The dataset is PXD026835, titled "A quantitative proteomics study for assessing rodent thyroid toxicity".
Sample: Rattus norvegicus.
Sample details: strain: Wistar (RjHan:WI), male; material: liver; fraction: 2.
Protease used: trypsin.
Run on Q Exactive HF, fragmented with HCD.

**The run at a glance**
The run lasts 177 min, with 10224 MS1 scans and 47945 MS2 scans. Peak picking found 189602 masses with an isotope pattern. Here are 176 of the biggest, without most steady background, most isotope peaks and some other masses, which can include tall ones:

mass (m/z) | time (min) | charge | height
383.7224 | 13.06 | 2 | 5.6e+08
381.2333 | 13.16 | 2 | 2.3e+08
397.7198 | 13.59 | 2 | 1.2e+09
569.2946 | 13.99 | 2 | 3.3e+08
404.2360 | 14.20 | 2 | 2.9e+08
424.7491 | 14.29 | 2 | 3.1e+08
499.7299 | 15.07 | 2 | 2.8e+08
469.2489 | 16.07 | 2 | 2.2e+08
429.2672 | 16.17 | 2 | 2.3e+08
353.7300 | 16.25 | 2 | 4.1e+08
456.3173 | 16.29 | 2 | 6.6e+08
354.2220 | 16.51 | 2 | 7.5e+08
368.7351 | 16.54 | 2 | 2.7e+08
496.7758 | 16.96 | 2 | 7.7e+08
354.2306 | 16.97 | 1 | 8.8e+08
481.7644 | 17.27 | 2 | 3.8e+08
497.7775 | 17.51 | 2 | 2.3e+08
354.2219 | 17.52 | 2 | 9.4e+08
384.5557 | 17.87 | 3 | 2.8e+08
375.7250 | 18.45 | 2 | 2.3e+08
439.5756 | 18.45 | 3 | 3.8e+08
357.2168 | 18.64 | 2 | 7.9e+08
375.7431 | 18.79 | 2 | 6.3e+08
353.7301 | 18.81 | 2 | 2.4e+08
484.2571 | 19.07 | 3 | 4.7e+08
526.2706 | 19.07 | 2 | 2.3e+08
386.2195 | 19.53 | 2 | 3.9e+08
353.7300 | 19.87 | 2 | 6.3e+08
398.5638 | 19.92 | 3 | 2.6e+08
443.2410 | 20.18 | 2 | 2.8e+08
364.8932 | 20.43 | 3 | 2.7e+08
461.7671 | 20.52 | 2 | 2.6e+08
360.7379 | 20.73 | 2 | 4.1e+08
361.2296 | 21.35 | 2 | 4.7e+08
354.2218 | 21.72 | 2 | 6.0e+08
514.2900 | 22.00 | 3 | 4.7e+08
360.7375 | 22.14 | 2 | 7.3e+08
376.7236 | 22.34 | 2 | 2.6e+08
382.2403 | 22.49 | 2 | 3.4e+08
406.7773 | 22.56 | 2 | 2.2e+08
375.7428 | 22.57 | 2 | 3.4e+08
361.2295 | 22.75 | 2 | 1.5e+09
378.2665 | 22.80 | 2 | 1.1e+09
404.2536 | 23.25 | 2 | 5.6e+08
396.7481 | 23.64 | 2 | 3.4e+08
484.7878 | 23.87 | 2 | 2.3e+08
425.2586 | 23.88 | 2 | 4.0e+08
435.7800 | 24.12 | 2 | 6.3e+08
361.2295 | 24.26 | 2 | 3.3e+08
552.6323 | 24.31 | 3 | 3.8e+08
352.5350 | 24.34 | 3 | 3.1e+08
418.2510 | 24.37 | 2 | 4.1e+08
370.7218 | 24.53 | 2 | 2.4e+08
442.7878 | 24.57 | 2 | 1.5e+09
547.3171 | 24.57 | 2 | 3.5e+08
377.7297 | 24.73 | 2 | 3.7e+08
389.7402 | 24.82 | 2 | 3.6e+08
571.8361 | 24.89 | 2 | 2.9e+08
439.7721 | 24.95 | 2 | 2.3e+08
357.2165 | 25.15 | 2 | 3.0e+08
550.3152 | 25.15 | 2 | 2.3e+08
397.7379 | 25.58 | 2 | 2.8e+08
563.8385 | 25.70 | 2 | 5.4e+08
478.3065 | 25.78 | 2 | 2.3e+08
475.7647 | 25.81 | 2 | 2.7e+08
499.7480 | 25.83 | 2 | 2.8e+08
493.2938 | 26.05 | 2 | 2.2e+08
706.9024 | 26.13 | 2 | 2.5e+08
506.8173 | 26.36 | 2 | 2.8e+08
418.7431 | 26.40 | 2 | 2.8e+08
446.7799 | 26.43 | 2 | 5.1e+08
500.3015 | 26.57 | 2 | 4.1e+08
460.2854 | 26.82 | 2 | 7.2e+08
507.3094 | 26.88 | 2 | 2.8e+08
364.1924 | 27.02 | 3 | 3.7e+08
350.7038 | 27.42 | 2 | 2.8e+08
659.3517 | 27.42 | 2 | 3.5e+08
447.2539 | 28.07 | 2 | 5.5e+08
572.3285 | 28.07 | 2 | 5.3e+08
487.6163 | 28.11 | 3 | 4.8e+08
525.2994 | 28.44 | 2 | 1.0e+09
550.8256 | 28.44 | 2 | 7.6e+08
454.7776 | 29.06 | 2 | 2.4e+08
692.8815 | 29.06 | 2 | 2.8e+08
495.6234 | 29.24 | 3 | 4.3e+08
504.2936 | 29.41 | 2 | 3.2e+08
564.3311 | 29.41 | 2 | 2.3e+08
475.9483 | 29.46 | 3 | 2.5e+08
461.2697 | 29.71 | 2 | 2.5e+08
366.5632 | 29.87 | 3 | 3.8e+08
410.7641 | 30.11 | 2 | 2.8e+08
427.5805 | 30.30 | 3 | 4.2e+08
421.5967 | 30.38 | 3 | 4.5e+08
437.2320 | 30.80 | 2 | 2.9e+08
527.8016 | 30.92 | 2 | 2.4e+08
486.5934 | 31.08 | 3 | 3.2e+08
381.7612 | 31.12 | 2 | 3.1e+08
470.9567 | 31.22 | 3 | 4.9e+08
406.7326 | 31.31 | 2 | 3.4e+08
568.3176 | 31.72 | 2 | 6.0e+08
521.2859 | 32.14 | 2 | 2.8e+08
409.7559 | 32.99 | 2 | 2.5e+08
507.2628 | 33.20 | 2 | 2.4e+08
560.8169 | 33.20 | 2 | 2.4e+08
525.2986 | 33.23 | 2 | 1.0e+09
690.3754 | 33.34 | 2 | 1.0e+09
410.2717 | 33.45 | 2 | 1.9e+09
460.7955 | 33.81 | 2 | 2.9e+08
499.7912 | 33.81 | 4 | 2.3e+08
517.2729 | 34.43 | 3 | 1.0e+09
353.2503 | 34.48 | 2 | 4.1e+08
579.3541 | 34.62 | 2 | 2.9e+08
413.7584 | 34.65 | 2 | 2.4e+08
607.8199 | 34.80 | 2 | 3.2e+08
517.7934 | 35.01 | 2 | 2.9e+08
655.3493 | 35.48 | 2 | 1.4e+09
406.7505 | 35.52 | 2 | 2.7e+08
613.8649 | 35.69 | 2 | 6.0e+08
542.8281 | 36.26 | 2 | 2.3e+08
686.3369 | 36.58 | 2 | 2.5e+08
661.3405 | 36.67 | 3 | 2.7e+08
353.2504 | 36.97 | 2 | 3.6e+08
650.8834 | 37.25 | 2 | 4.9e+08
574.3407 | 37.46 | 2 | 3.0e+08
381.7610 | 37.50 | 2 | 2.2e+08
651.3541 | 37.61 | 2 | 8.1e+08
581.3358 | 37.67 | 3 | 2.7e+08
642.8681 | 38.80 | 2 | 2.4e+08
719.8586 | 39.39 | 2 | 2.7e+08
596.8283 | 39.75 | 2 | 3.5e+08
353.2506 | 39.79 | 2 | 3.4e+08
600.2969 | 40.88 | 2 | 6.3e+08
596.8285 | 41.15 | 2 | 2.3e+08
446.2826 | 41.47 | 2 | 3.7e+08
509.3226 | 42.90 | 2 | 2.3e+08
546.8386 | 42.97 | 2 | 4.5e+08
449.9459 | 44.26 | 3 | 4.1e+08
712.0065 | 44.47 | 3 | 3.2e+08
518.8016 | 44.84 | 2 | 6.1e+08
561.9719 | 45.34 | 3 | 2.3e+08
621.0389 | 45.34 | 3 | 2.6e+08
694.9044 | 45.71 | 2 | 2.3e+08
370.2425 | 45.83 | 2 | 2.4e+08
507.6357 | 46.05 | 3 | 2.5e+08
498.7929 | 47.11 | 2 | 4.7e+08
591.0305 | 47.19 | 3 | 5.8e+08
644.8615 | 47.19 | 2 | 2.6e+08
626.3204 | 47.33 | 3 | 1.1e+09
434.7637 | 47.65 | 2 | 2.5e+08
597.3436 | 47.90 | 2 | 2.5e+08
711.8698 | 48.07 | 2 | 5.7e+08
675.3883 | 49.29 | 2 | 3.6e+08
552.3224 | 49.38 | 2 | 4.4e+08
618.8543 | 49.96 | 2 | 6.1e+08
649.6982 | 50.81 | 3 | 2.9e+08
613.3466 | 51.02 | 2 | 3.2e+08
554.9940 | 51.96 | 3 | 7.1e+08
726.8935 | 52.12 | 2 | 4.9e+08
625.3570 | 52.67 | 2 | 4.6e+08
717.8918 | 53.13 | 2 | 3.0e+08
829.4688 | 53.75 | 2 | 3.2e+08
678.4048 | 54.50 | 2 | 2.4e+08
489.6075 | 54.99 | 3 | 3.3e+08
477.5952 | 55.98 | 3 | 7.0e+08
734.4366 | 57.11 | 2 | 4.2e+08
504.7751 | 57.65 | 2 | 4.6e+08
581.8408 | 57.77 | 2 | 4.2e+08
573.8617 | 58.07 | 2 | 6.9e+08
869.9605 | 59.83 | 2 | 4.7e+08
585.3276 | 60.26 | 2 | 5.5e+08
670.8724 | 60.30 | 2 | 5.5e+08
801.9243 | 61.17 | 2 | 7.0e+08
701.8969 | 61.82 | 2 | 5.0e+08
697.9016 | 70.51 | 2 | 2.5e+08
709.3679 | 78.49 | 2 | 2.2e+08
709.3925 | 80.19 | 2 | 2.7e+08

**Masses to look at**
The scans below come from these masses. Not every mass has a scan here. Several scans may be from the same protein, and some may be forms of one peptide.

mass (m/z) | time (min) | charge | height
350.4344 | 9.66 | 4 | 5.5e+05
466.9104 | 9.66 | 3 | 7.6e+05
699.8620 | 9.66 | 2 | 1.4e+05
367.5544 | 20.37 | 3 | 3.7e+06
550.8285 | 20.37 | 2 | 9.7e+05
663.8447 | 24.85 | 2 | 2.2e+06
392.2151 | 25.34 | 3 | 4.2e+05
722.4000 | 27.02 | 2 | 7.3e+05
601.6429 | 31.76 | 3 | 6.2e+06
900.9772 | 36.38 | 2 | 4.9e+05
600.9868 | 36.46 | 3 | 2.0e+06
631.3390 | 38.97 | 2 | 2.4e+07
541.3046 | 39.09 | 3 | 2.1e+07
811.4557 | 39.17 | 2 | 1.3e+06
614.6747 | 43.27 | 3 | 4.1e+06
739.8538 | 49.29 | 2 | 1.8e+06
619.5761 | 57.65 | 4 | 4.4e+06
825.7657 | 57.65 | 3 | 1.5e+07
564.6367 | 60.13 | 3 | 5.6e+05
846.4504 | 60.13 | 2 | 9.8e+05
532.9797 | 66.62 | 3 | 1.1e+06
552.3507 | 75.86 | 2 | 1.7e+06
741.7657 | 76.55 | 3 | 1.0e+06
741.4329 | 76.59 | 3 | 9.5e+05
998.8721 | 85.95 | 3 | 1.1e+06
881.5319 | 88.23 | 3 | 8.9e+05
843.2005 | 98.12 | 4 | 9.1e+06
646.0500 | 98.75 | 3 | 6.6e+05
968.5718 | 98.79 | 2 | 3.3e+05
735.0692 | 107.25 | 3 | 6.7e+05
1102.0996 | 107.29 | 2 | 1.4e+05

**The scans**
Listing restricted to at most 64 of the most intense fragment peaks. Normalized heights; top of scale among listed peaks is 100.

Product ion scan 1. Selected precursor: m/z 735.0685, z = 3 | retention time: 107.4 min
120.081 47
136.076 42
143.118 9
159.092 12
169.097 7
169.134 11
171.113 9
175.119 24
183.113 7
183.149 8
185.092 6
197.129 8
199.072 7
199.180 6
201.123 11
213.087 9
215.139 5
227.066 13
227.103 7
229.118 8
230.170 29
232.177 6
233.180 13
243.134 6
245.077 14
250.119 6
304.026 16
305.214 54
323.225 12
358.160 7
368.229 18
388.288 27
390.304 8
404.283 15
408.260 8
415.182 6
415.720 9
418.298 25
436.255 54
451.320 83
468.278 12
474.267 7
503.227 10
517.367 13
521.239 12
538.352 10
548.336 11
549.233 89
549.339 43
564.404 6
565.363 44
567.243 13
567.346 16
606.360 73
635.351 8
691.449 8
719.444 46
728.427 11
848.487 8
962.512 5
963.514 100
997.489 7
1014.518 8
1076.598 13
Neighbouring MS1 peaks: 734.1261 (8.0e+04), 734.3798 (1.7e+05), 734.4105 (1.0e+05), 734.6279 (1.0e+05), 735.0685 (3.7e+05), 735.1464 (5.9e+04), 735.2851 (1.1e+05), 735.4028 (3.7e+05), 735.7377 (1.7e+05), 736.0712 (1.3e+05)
Putative peptide: [TMTpro]-MIGLEDLIGDNYNK[TMTpro] [99%]
Labelled peaks: Imm-Y (136.076) | internal-IG-CO (143.118) | internal-IG (171.113) | internal-DL-CO (201.123) | internal-LE-CO (215.139) | internal-ED-H2O (227.066) | internal-DL (229.118) | internal-LE (243.134) | internal-ED (245.077) | tag ion (305.214) | internal-LED (358.160) | a1 (408.260) | internal-GLED (415.182) | b1 (436.255) | y1 (451.320) | y2-NH3 (548.336) | b2 (549.339) | y2 (565.363) | b3 (606.360) | a4 (691.449) | b4 (719.444) | y3 (728.427) | b5 (848.487) | b6 (963.514) | y6-NH3 (997.489) | y6 (1014.518) | b7 (1076.598)

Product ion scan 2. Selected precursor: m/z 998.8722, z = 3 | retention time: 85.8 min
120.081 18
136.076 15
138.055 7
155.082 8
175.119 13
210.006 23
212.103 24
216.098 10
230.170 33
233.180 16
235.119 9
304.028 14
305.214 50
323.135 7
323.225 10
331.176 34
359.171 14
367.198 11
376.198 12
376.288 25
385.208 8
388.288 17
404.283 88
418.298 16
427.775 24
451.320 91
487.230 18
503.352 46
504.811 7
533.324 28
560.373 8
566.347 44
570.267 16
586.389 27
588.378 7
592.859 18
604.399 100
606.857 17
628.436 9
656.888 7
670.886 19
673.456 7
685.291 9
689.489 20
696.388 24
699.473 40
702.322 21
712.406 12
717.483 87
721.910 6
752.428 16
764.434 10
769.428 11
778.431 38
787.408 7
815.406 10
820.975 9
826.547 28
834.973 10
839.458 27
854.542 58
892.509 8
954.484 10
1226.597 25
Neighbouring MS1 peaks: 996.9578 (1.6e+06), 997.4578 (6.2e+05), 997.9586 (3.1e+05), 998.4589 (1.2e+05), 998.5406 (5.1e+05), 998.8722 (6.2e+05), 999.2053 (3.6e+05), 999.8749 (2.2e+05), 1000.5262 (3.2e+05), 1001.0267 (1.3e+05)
Putative peptide: [TMTpro]-VVTIHPGGFQTNIVGSQDSWDK[TMTpro] isolated at M+1 [99%]
Labelled peaks: Imm-F (120.081) | internal-PG (155.082) | internal-PGG (212.103) | internal-TN (216.098) | internal-HP (235.119) | tag ion (305.214) | internal-PGGF (359.171) | a1 (376.288) | b1 (404.283) | b5^2 (427.775) | y1 (451.320) | internal-PGGFQ (487.230) | b2 (503.352) | b7^2 (504.811) | b8^2 (533.324) | y2 (566.347) | b3-H2O (586.389) | b3 (604.399) | b9^2 (606.857) | b10^2 (670.886) | a4 (689.489) | b4-H2O (699.473) | b11-H2O^2 (712.406) | b4 (717.483) | y3 (752.428) | b12-H2O^2 (769.428) | b12^2 (778.431) | a5 (826.547) | b13^2 (834.973) | y4 (839.458) | b5 (854.542) | y5 (954.484) | y8 (1226.597)

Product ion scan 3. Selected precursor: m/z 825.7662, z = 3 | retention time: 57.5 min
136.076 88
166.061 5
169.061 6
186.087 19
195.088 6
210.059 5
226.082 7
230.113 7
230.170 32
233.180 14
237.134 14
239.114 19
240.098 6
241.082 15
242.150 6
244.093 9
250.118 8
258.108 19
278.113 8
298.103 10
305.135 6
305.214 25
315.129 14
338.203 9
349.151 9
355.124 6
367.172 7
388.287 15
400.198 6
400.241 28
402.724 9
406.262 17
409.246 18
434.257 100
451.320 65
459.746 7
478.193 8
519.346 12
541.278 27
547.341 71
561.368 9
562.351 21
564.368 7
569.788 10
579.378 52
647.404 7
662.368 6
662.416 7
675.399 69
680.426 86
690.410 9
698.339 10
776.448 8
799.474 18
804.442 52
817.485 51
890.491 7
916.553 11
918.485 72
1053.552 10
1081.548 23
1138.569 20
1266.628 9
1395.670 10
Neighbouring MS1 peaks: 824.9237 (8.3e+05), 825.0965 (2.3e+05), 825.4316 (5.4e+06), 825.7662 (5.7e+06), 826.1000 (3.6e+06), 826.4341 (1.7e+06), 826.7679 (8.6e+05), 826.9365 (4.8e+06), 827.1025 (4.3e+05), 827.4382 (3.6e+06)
Putative peptide: [TMTpro]-EIQENYGQEYVHTQK[TMTpro] isolated at M+1 [99%]
Labelled peaks: Imm-Y (136.076) | internal-GQ (186.087) | internal-EN-H2O (226.082) | internal-TQ (230.113) | internal-VH (237.134) | internal-HT (239.114) | internal-QE-H2O (240.098) | internal-IQ (242.150) | internal-EN (244.093) | internal-NY-CO (250.118) | internal-QE (258.108) | internal-NY (278.113) | tag ion (305.214) | internal-GQE (315.129) | internal-YGQ (349.151) | internal-HTQ (367.172) | internal-YVH (400.198) | y4-H2O^2 (400.241) | a1 (406.262) | y4^2 (409.246) | b1 (434.257) | y1 (451.320) | internal-YGQE (478.193) | a2 (519.346) | b2 (547.341) | y2-H2O (561.368) | y2-NH3 (562.351) | y2 (579.378) | a3 (647.404) | y3-H2O (662.416) | b3 (675.399) | y3 (680.426) | a4 (776.448) | y4-H2O (799.474) | b4 (804.442) | y4 (817.485) | a5 (890.491) | y5 (916.553) | b5 (918.485) | a6 (1053.552) | b6 (1081.548) | b7 (1138.569) | b8 (1266.628) | b9 (1395.670)

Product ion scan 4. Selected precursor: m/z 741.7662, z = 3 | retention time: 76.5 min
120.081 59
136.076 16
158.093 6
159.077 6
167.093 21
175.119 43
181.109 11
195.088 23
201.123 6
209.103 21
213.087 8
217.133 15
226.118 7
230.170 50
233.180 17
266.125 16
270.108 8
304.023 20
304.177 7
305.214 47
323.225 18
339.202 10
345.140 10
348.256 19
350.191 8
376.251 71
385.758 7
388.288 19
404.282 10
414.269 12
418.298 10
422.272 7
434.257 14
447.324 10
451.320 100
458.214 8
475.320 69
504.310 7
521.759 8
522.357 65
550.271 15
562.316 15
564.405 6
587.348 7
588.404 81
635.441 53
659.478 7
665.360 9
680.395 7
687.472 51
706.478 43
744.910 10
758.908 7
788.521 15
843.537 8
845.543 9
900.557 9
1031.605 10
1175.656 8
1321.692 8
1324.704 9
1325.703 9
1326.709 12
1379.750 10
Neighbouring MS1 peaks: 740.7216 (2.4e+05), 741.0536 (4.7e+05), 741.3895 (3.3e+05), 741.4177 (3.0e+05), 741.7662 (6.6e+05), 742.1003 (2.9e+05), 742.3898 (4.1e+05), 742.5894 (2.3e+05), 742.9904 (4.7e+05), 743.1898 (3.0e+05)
Putative peptide: [TMTpro]-AVLVTGADSGFGHALAK[TMTpro] isolated at M+1 [99%]
Labelled peaks: Imm-F (120.081) | internal-TG (159.077) | internal-GH-CO (167.093) | internal-HA-CO (181.109) | internal-GH (195.088) | internal-VT (201.123) | internal-HA (209.103) | internal-GHA (266.125) | tag ion (305.214) | internal-TGAD (345.140) | a1 (348.256) | b1 (376.251) | y5^2 (422.272) | a2 (447.324) | y1 (451.320) | b2 (475.320) | y2 (522.357) | b3 (588.404) | y3 (635.441) | a4 (659.478) | b4 (687.472) | y4 (706.478) | b13^2 (758.908) | b5 (788.521) | y5 (843.537) | b6 (845.543) | y6 (900.557) | b8 (1031.605) | b10 (1175.656) | b12 (1379.750)

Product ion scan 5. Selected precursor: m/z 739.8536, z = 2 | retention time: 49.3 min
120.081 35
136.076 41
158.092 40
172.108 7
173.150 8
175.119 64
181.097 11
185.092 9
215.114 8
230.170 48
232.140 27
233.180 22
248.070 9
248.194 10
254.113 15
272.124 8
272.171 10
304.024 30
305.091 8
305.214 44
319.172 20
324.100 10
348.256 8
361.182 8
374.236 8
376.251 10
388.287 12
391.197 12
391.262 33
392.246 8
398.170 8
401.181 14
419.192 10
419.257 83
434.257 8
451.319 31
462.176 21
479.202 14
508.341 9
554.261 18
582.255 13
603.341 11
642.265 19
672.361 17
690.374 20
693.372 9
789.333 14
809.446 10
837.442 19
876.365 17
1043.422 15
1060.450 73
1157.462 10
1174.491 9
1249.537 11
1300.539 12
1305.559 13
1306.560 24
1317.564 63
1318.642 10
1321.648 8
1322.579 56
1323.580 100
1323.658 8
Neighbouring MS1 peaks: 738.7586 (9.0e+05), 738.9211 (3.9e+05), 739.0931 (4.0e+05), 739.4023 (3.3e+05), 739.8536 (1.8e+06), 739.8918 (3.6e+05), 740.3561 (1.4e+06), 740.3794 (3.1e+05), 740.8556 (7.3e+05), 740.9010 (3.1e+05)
Putative peptide: [TMTpro]-NPSSFYC[Carbamidomethyl]SGR [99%]
Labelled peaks: Imm-F (120.081) | Imm-Y (136.076) | y1-NH3 (158.092) | y1 (175.119) | internal-PS (185.092) | y2-NH3 (215.114) | y2 (232.140) | internal-C[Carbamidomethyl]S (248.070) | internal-PSS-H2O (254.113) | internal-PSS (272.124) | internal-C[Carbamidomethyl]SG (305.091) | tag ion (305.214) | y3 (319.172) | internal-YC[Carbamidomethyl] (324.100) | a1 (391.262) | internal-SFY (398.170) | internal-PSSF (419.192) | b1 (419.257) | y4-NH3 (462.176) | y4 (479.202) | internal-PSSFY (582.255) | b3 (603.341) | y5 (642.265) | b4-H2O (672.361) | b4 (690.374) | y6 (789.333) | a5 (809.446) | b5 (837.442) | y7 (876.365) | y9-NH3 (1043.422) | y9 (1060.450)

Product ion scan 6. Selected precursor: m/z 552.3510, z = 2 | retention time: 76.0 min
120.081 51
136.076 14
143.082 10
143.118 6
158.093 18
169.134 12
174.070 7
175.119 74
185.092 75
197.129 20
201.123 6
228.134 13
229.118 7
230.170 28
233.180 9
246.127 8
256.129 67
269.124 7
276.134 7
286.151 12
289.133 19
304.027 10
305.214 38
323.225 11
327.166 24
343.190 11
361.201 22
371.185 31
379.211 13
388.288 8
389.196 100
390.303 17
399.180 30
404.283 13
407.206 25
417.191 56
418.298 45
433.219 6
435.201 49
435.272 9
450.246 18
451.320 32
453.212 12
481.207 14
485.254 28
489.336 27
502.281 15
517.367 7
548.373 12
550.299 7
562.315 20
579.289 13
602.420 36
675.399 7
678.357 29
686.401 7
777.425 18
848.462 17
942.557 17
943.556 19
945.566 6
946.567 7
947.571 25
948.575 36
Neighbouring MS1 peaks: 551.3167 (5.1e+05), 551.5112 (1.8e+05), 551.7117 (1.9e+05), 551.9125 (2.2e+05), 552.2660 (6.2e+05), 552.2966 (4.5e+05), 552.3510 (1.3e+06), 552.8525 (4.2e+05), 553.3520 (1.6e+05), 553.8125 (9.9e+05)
Putative peptide: [TMTpro]-LALPVMR [90%]
Labelled peaks: y1-NH3 (158.093) | y1 (175.119) | y2-NH3 (289.133) | tag ion (305.214) | a1 (390.303) | b1 (418.298) | y4-NH3 (485.254) | b2 (489.336) | y4 (502.281) | b3 (602.420) | y6 (686.401)

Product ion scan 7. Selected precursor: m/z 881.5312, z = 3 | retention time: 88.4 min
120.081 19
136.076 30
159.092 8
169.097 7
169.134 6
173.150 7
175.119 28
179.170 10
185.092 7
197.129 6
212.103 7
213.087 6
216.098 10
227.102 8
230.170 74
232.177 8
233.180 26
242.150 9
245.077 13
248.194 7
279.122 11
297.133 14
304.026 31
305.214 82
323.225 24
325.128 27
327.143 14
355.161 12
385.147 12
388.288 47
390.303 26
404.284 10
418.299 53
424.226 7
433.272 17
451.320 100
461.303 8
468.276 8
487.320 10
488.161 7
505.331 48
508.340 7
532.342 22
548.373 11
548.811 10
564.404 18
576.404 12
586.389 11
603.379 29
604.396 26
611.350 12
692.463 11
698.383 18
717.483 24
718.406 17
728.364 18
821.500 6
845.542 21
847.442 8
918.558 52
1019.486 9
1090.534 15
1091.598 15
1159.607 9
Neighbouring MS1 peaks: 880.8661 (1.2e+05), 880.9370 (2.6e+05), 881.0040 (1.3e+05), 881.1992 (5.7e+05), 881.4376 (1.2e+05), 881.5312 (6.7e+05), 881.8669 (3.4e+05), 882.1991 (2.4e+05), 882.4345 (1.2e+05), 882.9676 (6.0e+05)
Putative peptide: [TMTpro]-LSVLQMDVTK[TMTpro]PEQIK[TMTpro] isolated at M+1 [99%]
Labelled peaks: tag ion (305.214) | internal-PEQ (355.161) | a1 (390.303) | b1 (418.299) | y1 (451.320) | b2-H2O (487.320) | b2 (505.331) | y2 (564.404) | a3 (576.404) | b3-H2O (586.389) | b3 (604.396) | y3 (692.463) | b4 (717.483) | y4 (821.500) | b5 (845.542) | y5 (918.558)

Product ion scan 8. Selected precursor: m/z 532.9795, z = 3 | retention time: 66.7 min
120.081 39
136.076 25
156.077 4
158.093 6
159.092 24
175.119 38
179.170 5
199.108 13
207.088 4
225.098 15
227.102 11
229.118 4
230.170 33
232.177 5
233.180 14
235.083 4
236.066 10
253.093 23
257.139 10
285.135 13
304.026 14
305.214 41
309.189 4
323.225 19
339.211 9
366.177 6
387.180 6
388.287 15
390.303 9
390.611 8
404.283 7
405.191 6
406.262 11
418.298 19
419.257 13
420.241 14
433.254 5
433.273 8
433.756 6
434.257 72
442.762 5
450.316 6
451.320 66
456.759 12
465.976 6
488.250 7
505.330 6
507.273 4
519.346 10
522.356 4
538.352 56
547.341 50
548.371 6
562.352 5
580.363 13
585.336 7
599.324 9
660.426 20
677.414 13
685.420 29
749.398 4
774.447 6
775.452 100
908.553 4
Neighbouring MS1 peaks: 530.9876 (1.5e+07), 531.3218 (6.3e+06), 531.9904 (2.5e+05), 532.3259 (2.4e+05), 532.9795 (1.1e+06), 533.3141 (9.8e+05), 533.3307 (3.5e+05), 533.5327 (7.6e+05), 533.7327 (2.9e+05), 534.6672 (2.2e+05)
Putative peptide: [TMTpro]-EILDHFSK[TMTpro] [99%]
Labelled peaks: Imm-F (120.081) | internal-DH-CO (225.098) | internal-LD (229.118) | internal-DH (253.093) | internal-HF-CO (257.139) | internal-HF (285.135) | tag ion (305.214) | internal-LDH (366.177) | a1 (406.262) | b1 (434.257) | y1 (451.320) | b5^2 (456.759) | a2 (519.346) | y2 (538.352) | b2 (547.341) | b3 (660.426) | y3 (685.420) | b4 (775.452)

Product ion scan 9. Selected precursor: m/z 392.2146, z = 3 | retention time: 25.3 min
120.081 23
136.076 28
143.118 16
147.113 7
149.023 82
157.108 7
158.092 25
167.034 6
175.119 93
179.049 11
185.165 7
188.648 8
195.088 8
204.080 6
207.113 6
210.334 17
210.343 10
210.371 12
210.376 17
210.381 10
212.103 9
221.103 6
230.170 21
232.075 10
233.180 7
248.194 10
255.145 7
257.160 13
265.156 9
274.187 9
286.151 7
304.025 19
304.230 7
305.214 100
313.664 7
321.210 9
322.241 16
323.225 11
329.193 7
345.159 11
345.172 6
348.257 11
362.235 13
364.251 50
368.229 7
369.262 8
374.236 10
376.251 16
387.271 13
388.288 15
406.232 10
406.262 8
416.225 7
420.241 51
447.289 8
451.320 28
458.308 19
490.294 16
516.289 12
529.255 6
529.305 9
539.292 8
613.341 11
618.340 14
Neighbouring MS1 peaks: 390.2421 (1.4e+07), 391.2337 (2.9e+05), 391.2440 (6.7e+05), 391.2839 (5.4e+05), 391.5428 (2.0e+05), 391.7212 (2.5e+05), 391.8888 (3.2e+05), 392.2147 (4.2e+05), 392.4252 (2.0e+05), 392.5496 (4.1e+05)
Putative peptide: [TMTpro]-DHC[Carbamidomethyl]ALVR [99%]
Labelled peaks: y1-H2O (157.108) | y1-NH3 (158.092) | y1 (175.119) | y2-NH3 (257.160) | y2 (274.187) | tag ion (305.214) | internal-C[Carbamidomethyl]AL (345.159) | y3-H2O (369.262) | y3 (387.271) | b1 (420.241) | y4 (458.308) | a2 (529.305) | b2-H2O (539.292) | y5 (618.340)

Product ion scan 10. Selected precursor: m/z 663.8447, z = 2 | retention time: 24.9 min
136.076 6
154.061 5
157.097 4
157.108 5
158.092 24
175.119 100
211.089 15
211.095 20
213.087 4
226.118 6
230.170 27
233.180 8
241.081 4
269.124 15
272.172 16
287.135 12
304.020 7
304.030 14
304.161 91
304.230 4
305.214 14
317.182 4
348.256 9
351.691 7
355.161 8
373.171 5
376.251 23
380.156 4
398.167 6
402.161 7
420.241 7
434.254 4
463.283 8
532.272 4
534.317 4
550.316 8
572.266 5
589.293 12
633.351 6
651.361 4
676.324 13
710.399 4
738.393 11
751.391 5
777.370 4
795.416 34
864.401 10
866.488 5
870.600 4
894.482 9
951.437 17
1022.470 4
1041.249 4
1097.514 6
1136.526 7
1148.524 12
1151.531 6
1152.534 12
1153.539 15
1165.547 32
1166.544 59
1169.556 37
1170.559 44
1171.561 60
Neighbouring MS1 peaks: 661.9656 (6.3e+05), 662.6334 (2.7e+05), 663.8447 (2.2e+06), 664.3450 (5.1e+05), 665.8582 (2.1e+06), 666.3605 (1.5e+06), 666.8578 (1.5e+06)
Putative peptide: [TMTpro]-ASSTSGVEER [99%]
Labelled peaks: internal-GV (157.097) | y1-H2O (157.108) | y1-NH3 (158.092) | y1 (175.119) | y2-NH3 (287.135) | y2 (304.161) | tag ion (305.214) | a1 (348.256) | internal-SGVE (373.171) | b1 (376.251) | b2 (463.283) | y4 (532.272) | b3 (550.316) | y5-NH3 (572.266) | y5 (589.293) | b4-H2O (633.351) | b4 (651.361) | y6 (676.324) | a5 (710.399) | b5 (738.393) | y7 (777.370) | b6 (795.416) | y8 (864.401) | a7 (866.488) | b7 (894.482) | y9 (951.437)

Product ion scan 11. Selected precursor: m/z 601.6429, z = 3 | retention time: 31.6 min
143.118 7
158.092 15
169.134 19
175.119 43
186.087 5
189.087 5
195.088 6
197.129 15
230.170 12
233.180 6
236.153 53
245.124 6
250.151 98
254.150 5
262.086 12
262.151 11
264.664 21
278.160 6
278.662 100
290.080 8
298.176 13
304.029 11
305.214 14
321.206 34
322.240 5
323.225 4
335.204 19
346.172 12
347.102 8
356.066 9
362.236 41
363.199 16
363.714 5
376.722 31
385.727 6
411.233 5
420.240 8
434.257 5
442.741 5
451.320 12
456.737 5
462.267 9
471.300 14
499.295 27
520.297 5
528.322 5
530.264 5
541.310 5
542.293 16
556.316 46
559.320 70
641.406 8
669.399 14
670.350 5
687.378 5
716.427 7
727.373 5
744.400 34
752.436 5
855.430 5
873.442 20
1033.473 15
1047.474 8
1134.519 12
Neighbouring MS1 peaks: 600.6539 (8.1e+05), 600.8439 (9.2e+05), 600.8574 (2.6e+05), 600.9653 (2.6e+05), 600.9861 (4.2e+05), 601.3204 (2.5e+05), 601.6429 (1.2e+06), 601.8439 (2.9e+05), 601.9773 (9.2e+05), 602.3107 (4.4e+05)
Putative peptide: [TMTpro]-GHGLTC[Carbamidomethyl]EGQPVTSR [99%]
Labelled peaks: y1-NH3 (158.092) | internal-PV-CO (169.134) | y1 (175.119) | internal-GQ (186.087) | internal-TS (189.087) | internal-HG (195.088) | internal-PV (197.129) | y2-NH3 (245.124) | b2^2 (250.151) | internal-TC[Carbamidomethyl] (262.086) | y2 (262.151) | b3^2 (278.662) | internal-C[Carbamidomethyl]E (290.080) | internal-PVT (298.176) | tag ion (305.214) | b4^2 (335.204) | y3-NH3 (346.172) | internal-C[Carbamidomethyl]EG (347.102) | b1 (362.236) | y3 (363.199) | b5-H2O^2 (376.722) | b5^2 (385.727) | b6-H2O^2 (456.737) | y4 (462.267) | a2 (471.300) | b2 (499.295) | a3 (528.322) | b7^2 (530.264) | y5-H2O (541.310) | y5-NH3 (542.293) | b3 (556.316) | y5 (559.320) | a4 (641.406) | b4 (669.399) | y6-NH3 (670.350) | y6 (687.378) | y7-NH3 (727.373) | y7 (744.400) | b5-H2O (752.436) | y8-H2O (855.430) | y8 (873.442) | y9 (1033.473) | y10 (1134.519)

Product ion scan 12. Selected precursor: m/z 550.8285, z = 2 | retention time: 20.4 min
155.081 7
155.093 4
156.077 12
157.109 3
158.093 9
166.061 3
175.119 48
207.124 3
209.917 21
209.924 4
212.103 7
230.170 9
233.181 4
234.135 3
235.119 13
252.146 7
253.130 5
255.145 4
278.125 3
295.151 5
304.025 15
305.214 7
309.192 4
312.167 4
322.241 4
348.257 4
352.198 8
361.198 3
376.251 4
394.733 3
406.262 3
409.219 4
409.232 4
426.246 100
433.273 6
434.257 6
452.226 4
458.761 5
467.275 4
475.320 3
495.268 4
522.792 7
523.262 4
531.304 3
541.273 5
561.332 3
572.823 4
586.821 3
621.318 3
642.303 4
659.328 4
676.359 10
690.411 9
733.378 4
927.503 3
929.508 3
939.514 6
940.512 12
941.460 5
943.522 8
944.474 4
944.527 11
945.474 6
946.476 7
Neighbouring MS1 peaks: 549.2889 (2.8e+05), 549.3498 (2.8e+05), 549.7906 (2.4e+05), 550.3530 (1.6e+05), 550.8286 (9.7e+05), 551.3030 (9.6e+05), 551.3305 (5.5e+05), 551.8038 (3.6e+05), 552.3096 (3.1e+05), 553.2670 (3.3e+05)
Putative peptide: [TMTpro]-AVSQVHR [90%]
Labelled peaks: y1-H2O (157.109) | y1-NH3 (158.093) | y1 (175.119) | y2-NH3 (295.151) | tag ion (305.214) | a1 (348.257) | b1 (376.251) | b2 (475.320) | b4 (690.411)

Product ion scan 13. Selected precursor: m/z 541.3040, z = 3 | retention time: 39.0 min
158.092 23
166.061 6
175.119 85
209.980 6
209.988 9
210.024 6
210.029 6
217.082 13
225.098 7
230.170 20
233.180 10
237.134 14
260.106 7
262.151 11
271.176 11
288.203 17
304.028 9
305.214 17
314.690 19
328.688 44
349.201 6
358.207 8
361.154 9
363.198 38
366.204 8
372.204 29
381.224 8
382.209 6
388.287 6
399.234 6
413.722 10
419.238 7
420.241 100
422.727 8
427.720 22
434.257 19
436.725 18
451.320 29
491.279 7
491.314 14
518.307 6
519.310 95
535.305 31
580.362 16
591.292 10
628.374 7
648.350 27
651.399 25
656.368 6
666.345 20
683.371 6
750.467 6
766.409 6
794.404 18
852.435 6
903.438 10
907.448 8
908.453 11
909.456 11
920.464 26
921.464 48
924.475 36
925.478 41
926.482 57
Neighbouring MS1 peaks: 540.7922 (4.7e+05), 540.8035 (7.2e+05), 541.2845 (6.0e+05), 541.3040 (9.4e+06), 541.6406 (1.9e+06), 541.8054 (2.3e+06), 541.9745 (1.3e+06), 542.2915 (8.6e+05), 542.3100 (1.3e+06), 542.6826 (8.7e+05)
Putative peptide: [TMTpro]-DVHSEVAEK[TMTpro] [99%]
Labelled peaks: tag ion (305.214) | b3^2 (328.688) | b4-H2O^2 (363.198) | b4^2 (372.204) | b1 (420.241) | b5-H2O^2 (427.720) | b5^2 (436.725) | y1 (451.320) | a2 (491.314) | b2 (519.310) | precursor-H2O^3 (535.305) | y2 (580.362) | a3 (628.374) | y3 (651.399) | b3 (656.368) | y4 (750.467)

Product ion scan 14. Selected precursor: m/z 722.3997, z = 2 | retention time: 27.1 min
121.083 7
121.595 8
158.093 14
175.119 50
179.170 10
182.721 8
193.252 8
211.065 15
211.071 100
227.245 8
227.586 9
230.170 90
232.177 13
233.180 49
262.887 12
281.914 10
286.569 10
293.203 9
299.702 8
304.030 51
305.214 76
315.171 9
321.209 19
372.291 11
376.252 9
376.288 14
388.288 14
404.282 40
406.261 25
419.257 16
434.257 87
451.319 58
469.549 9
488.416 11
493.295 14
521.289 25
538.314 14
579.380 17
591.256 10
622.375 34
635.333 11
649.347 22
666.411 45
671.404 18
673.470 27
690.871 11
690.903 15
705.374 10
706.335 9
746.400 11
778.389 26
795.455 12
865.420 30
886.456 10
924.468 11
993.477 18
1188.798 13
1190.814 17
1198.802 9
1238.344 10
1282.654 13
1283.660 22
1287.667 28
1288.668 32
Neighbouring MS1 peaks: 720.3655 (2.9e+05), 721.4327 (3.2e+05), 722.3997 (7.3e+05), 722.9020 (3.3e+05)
Putative peptide: [TMTpro]-ESQESQK[TMTpro] [99%]
Labelled peaks: tag ion (305.214) | a1 (406.261) | b1 (434.257) | y1 (451.319) | a2 (493.295) | b2 (521.289) | y2 (579.380) | b3 (649.347) | y3 (666.411) | b4 (778.389) | y4 (795.455) | b5 (865.420) | b6 (993.477)

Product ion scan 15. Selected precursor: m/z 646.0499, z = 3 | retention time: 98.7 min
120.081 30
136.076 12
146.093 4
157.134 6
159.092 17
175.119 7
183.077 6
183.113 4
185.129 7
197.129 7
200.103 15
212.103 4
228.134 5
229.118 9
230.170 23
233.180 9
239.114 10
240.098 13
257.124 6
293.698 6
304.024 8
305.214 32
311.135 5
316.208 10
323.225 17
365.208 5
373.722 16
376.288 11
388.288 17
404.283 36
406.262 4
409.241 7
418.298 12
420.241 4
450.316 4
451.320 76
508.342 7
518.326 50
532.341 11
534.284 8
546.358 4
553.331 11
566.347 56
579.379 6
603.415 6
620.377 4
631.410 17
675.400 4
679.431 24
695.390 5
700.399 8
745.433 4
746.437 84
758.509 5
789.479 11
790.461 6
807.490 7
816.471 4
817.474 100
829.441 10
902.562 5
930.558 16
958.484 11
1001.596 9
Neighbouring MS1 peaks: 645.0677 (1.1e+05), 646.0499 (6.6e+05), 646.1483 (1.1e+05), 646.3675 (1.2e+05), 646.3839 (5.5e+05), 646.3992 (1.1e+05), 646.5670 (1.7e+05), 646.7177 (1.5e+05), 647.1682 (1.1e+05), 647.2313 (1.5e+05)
Putative peptide: [TMTpro]-VNLDALAQQLDK[TMTpro] [99%]
Labelled peaks: internal-AL-CO (157.134) | internal-AL (185.129) | internal-AQ (200.103) | internal-NL (228.134) | internal-LD (229.118) | internal-QQ (257.124) | tag ion (305.214) | a1 (376.288) | b1 (404.283) | y1 (451.320) | b2 (518.326) | y2 (566.347) | a3 (603.415) | b3 (631.410) | y3 (679.431) | b4 (746.437) | y4-H2O (789.479) | y4-NH3 (790.461) | y4 (807.490) | b5 (817.474) | a6 (902.562) | b6 (930.558) | b7 (1001.596)

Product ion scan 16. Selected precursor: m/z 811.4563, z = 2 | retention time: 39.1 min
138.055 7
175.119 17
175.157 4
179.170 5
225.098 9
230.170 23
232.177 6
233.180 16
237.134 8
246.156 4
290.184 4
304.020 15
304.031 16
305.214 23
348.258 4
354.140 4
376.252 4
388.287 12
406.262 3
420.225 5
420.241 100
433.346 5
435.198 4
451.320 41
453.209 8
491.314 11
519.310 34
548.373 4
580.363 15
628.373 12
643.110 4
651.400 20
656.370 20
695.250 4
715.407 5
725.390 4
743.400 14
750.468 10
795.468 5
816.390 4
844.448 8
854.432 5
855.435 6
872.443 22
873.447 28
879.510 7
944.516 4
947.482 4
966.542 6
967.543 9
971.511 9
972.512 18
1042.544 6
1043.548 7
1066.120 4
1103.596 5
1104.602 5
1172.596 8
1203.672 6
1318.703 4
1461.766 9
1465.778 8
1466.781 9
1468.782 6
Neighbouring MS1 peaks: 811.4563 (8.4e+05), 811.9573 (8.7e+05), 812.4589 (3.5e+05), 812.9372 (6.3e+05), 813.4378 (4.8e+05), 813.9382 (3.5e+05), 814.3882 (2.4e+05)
The same neutral mass as scan 13, at another charge and at about the same time. Recurring here: scan 13's b1, b2, b3, y1, y2, y3 and y4.
Putative peptide: [TMTpro]-DVHSEVAEK[TMTpro] [99%]
Labelled peaks: internal-HS (225.098) | internal-VH (237.134) | tag ion (305.214) | internal-HSE (354.140) | b1 (420.241) | y1 (451.320) | internal-VHSE (453.209) | a2 (491.314) | b2 (519.310) | y2 (580.363) | a3 (628.373) | y3 (651.400) | b3 (656.370) | a4 (715.407) | b4-H2O (725.390) | b4 (743.400) | y4 (750.468) | a5 (844.448) | b5-H2O (854.432) | b5 (872.443) | y5 (879.510) | y6 (966.542) | b6 (971.511) | b7 (1042.544) | b7+i (1043.548) | y7 (1103.596) | y7+i (1104.602)

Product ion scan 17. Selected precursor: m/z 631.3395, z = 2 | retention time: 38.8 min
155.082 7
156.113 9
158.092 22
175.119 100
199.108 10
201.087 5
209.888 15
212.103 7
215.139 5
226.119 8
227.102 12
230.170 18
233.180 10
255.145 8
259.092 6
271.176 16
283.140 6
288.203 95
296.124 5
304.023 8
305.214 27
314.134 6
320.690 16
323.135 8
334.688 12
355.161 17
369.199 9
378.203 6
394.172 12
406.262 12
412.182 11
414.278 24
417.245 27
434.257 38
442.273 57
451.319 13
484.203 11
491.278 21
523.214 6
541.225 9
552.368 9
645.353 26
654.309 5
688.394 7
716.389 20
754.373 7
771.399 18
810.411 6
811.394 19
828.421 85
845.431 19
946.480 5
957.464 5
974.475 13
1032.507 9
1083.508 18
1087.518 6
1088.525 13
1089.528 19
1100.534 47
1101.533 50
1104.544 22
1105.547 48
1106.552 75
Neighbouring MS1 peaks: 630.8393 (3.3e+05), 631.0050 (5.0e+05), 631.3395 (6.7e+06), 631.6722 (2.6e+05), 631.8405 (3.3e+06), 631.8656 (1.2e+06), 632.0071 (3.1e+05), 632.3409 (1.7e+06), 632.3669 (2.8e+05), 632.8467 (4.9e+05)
Putative peptide: [TMTpro]-EGPGAEELR [99%]
Labelled peaks: internal-GP (155.082) | y1-NH3 (158.092) | y1 (175.119) | internal-AE (201.087) | internal-GPG (212.103) | internal-PGA (226.119) | internal-EE (259.092) | y2-NH3 (271.176) | internal-GPGA (283.140) | y2 (288.203) | tag ion (305.214) | internal-PGAE (355.161) | a1 (406.262) | y3 (417.245) | b1 (434.257) | internal-PGAEE (484.203) | b2 (491.278) | b4 (645.353) | a5 (688.394) | b5 (716.389) | y7-NH3 (754.373) | y7 (771.399) | y8-H2O (810.411) | y8-NH3 (811.394) | y8 (828.421) | b6 (845.431) | a7 (946.480) | b7 (974.475)

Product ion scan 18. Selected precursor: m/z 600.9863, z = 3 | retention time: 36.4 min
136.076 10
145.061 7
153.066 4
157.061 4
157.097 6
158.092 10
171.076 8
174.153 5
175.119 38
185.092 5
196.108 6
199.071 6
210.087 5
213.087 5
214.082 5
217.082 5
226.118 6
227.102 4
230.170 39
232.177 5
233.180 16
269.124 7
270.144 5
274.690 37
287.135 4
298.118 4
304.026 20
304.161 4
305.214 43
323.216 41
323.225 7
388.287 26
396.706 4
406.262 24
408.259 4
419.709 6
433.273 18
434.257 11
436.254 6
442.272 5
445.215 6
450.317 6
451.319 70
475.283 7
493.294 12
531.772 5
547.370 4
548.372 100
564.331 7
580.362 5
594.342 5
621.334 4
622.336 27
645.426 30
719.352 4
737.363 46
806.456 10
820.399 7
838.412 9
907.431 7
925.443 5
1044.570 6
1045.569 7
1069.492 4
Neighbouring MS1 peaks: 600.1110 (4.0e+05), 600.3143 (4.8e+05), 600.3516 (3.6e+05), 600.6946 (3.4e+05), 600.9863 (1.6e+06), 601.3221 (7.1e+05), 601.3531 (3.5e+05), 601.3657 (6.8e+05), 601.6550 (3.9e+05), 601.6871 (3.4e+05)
Putative peptide: [TMTpro]-TSEDTSSGSPPK[TMTpro] [99%]
Labelled peaks: internal-SG (145.061) | internal-SP-CO (157.097) | internal-SP (185.092) | internal-SE-H2O (199.071) | internal-SE (217.082) | y2^2 (274.690) | tag ion (305.214) | y3^2 (323.216) | b1 (406.262) | y1 (451.319) | b2-H2O (475.283) | b2 (493.294) | y2 (548.372) | a3 (594.342) | b3 (622.336) | y3 (645.426) | b4-H2O (719.352) | b4 (737.363) | b5-H2O (820.399) | b5 (838.412) | b6-H2O (907.431) | b6 (925.443) | b8 (1069.492)

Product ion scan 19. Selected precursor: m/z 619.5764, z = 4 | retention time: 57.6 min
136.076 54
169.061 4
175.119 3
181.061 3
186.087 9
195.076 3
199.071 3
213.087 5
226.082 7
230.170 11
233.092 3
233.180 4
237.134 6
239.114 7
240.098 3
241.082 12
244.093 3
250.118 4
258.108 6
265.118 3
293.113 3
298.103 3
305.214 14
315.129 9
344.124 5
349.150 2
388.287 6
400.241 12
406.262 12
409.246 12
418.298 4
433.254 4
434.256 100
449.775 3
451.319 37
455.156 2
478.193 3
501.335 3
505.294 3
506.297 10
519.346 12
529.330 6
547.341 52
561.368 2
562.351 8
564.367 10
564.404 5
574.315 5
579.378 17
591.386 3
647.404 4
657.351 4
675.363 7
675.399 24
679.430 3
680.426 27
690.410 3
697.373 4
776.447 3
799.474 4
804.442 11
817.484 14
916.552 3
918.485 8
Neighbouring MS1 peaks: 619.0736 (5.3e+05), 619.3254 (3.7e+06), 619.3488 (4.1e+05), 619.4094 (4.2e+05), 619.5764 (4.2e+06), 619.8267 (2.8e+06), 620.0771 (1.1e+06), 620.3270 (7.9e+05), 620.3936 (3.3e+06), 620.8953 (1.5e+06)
Putative peptide: [TMTpro]-EIQENYGQEYVHTQK[TMTpro] isolated at M+1 [99%]
Labelled peaks: Imm-Y (136.076) | internal-GQ (186.087) | internal-EN-H2O (226.082) | internal-VH (237.134) | internal-HT (239.114) | internal-QE-H2O (240.098) | internal-EN (244.093) | internal-QE (258.108) | internal-EY-CO (265.118) | internal-EY (293.113) | tag ion (305.214) | internal-GQE (315.129) | internal-YGQ (349.150) | y4-H2O^2 (400.241) | a1 (406.262) | y4^2 (409.246) | b1 (434.256) | y5-H2O^2 (449.775) | y1 (451.319) | internal-YGQE (478.193) | a2 (519.346) | b2-H2O (529.330) | b2 (547.341) | y2-H2O (561.368) | y2-NH3 (562.351) | y2 (579.378) | a3 (647.404) | b3 (675.399) | y3 (680.426) | y9^2 (697.373) | a4 (776.447) | y4-H2O (799.474) | b4 (804.442) | y4 (817.484) | y5 (916.552) | b5 (918.485)

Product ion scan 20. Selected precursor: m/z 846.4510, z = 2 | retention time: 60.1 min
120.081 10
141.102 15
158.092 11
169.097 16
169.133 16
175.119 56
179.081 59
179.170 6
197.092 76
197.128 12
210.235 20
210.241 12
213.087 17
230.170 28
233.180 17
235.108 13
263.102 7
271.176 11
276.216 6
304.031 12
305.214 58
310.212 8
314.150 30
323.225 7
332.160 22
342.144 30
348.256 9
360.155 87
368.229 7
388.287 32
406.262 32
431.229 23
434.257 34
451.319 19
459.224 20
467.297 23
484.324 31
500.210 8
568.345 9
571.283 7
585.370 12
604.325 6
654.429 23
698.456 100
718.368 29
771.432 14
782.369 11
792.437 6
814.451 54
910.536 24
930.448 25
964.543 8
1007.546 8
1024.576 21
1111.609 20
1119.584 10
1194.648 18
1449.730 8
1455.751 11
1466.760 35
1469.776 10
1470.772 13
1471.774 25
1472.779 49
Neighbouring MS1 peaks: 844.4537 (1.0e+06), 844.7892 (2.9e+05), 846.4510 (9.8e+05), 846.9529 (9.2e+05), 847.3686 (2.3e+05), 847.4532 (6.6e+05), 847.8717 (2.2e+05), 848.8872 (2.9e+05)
Putative peptide: [TMTpro]-EM[Oxidation]SNPDITPVLR [99%]
Labelled peaks: y1-NH3 (158.092) | y1 (175.119) | y2-NH3 (271.176) | tag ion (305.214) | internal-PVL (310.212) | a1 (406.262) | b1 (434.257) | y4-NH3 (467.297) | y4 (484.324) | y5-NH3 (568.345) | y5 (585.370) | b3-CH4SO (604.325) | y6 (698.456) | b4-CH4SO (718.368) | b4 (782.369) | precursor-CH4SO^2 (814.451) | y8 (910.536) | b6-CH4SO (930.448) | y9-NH3 (1007.546) | y9 (1024.576) | y10 (1111.609) | y11-CH4SO (1194.648)

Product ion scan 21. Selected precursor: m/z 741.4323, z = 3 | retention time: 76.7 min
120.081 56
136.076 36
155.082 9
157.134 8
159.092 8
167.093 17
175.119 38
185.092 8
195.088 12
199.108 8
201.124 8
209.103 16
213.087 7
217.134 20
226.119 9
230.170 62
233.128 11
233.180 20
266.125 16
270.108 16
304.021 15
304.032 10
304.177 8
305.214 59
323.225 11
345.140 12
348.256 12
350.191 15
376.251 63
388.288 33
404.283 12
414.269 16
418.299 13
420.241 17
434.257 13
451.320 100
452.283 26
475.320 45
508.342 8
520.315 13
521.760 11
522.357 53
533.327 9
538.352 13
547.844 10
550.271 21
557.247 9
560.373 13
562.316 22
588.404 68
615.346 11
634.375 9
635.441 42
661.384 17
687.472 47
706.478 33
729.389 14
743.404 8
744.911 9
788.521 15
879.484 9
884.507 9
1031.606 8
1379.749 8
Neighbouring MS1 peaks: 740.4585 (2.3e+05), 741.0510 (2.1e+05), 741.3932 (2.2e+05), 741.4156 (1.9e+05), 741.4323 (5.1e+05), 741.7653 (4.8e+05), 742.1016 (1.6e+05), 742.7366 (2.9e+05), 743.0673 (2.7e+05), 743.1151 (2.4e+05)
Putative peptide: [TMTpro]-AVLVTGADSGFGHALAK[TMTpro] [99%]
Labelled peaks: Imm-F (120.081) | internal-GH-CO (167.093) | internal-GH (195.088) | internal-VT (201.124) | internal-HA (209.103) | internal-GHA (266.125) | tag ion (305.214) | internal-TGAD (345.140) | a1 (348.256) | b1 (376.251) | y1 (451.320) | b2 (475.320) | y2 (522.357) | b3 (588.404) | y3 (635.441) | b4 (687.472) | y4 (706.478) | b5 (788.521) | b8 (1031.606) | b12 (1379.749)

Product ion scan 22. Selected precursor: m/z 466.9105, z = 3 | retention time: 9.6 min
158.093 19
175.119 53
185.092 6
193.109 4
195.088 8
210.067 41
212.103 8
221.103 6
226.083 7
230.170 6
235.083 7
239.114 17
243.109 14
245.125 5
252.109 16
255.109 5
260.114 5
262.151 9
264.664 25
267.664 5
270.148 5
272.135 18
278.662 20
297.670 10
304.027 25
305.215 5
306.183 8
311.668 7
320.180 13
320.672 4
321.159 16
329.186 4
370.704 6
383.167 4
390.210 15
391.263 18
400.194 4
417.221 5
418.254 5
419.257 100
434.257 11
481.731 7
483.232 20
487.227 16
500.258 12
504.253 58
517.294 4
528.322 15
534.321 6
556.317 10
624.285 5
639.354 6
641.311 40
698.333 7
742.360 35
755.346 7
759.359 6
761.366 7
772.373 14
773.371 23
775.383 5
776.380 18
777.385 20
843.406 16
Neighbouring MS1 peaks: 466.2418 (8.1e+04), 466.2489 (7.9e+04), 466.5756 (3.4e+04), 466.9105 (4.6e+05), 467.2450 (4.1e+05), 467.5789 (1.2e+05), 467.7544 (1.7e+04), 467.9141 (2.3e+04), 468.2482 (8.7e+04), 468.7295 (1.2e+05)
Putative peptide: [TMTpro]-NHTTHNQSR [99%]
Labelled peaks: y1-NH3 (158.093) | y1 (175.119) | internal-HT-H2O (221.103) | internal-HT (239.114) | internal-NQ (243.109) | y2-NH3 (245.125) | internal-HN (252.109) | y2 (262.151) | b2-NH3^2 (270.148) | b2^2 (278.662) | tag ion (305.215) | b3-H2O^2 (320.180) | b3-NH3^2 (320.672) | y5^2 (321.159) | b3^2 (329.186) | b4-H2O^2 (370.704) | y3 (390.210) | a1 (391.263) | b1 (419.257) | y8-H2O^2 (481.731) | y4-NH3 (487.227) | y4 (504.253) | a2 (528.322) | b2 (556.317) | y5-NH3 (624.285) | b3-H2O (639.354) | y5 (641.311) | y6 (742.360) | y7 (843.406)

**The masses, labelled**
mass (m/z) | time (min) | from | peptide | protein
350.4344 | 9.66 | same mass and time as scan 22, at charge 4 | [TMTpro]-NHTTHNQSR | Rpl29
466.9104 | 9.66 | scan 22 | [TMTpro]-NHTTHNQSR | Rpl29
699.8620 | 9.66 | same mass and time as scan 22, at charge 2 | [TMTpro]-NHTTHNQSR | Rpl29
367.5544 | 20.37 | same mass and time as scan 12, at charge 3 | [TMTpro]-AVSQVHR | Fggy
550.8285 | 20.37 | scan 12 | [TMTpro]-AVSQVHR | Fggy
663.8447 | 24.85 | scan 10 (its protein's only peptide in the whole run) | [TMTpro]-ASSTSGVEER | Arl6ip4 (rests on one peptide)
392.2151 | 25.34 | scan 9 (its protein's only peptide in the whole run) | [TMTpro]-DHC[Carbamidomethyl]ALVR | Cog3 (rests on one peptide)
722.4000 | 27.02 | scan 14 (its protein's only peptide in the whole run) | [TMTpro]-ESQESQK[TMTpro] | Mtif3 (rests on one peptide)
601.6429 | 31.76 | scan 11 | [TMTpro]-GHGLTC[Carbamidomethyl]EGQPVTSR | Fggy
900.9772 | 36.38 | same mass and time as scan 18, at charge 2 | [TMTpro]-TSEDTSSGSPPK[TMTpro] | Api5
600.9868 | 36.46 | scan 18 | [TMTpro]-TSEDTSSGSPPK[TMTpro] | Api5
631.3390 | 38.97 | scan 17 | [TMTpro]-EGPGAEELR | Hsd17b2
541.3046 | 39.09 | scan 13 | [TMTpro]-DVHSEVAEK[TMTpro] | Hsd17b2
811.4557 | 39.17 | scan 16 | [TMTpro]-DVHSEVAEK[TMTpro] | Hsd17b2
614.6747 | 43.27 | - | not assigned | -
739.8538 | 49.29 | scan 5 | [TMTpro]-NPSSFYC[Carbamidomethyl]SGR | Hsd17b2
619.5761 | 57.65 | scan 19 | [TMTpro]-EIQENYGQEYVHTQK[TMTpro] isolated at M+1 | Hsd17b2
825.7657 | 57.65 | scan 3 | [TMTpro]-EIQENYGQEYVHTQK[TMTpro] isolated at M+1 | Hsd17b2
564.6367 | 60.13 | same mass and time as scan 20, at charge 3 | [TMTpro]-EM[Oxidation]SNPDITPVLR | Hsd17b2
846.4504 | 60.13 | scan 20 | [TMTpro]-EM[Oxidation]SNPDITPVLR | Hsd17b2
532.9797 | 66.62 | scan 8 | [TMTpro]-EILDHFSK[TMTpro] | Hsd17b2
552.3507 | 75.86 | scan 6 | [TMTpro]-LALPVMR | Hsd17b2
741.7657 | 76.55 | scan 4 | [TMTpro]-AVLVTGADSGFGHALAK[TMTpro] isolated at M+1 | Hsd17b2
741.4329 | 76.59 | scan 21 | [TMTpro]-AVLVTGADSGFGHALAK[TMTpro] | Hsd17b2
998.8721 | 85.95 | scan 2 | [TMTpro]-VVTIHPGGFQTNIVGSQDSWDK[TMTpro] isolated at M+1 | Hsd17b2
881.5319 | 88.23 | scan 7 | [TMTpro]-LSVLQMDVTK[TMTpro]PEQIK[TMTpro] isolated at M+1 | Hsd17b2
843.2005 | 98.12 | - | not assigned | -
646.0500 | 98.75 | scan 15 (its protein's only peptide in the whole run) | [TMTpro]-VNLDALAQQLDK[TMTpro] | Abhd11 (rests on one peptide)
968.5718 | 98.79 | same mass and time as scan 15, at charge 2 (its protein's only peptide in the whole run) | [TMTpro]-VNLDALAQQLDK[TMTpro] | Abhd11 (rests on one peptide)
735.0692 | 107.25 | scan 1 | [TMTpro]-MIGLEDLIGDNYNK[TMTpro] | Fggy
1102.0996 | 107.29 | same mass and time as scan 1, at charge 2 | [TMTpro]-MIGLEDLIGDNYNK[TMTpro] | Fggy

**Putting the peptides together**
- Scans 1, 11 and 12: 3 peptides of FGGY carbohydrate kinase domain-containing protein (Fggy, F1LSP9). These scans cover residues 150-156, 240-253 and 306-319 of its 582 residues.
- Scans 2, 3, 4, 5, 6, 7, 8, 13, 16, 17, 19, 20 and 21: 10 peptides of Estradiol 17-beta-dehydrogenase 2 (Hsd17b2, Q62730). These scans cover residues 85-101, 118-126, 133-156, 258-279, 283-324 and 334-343 of its 381 residues.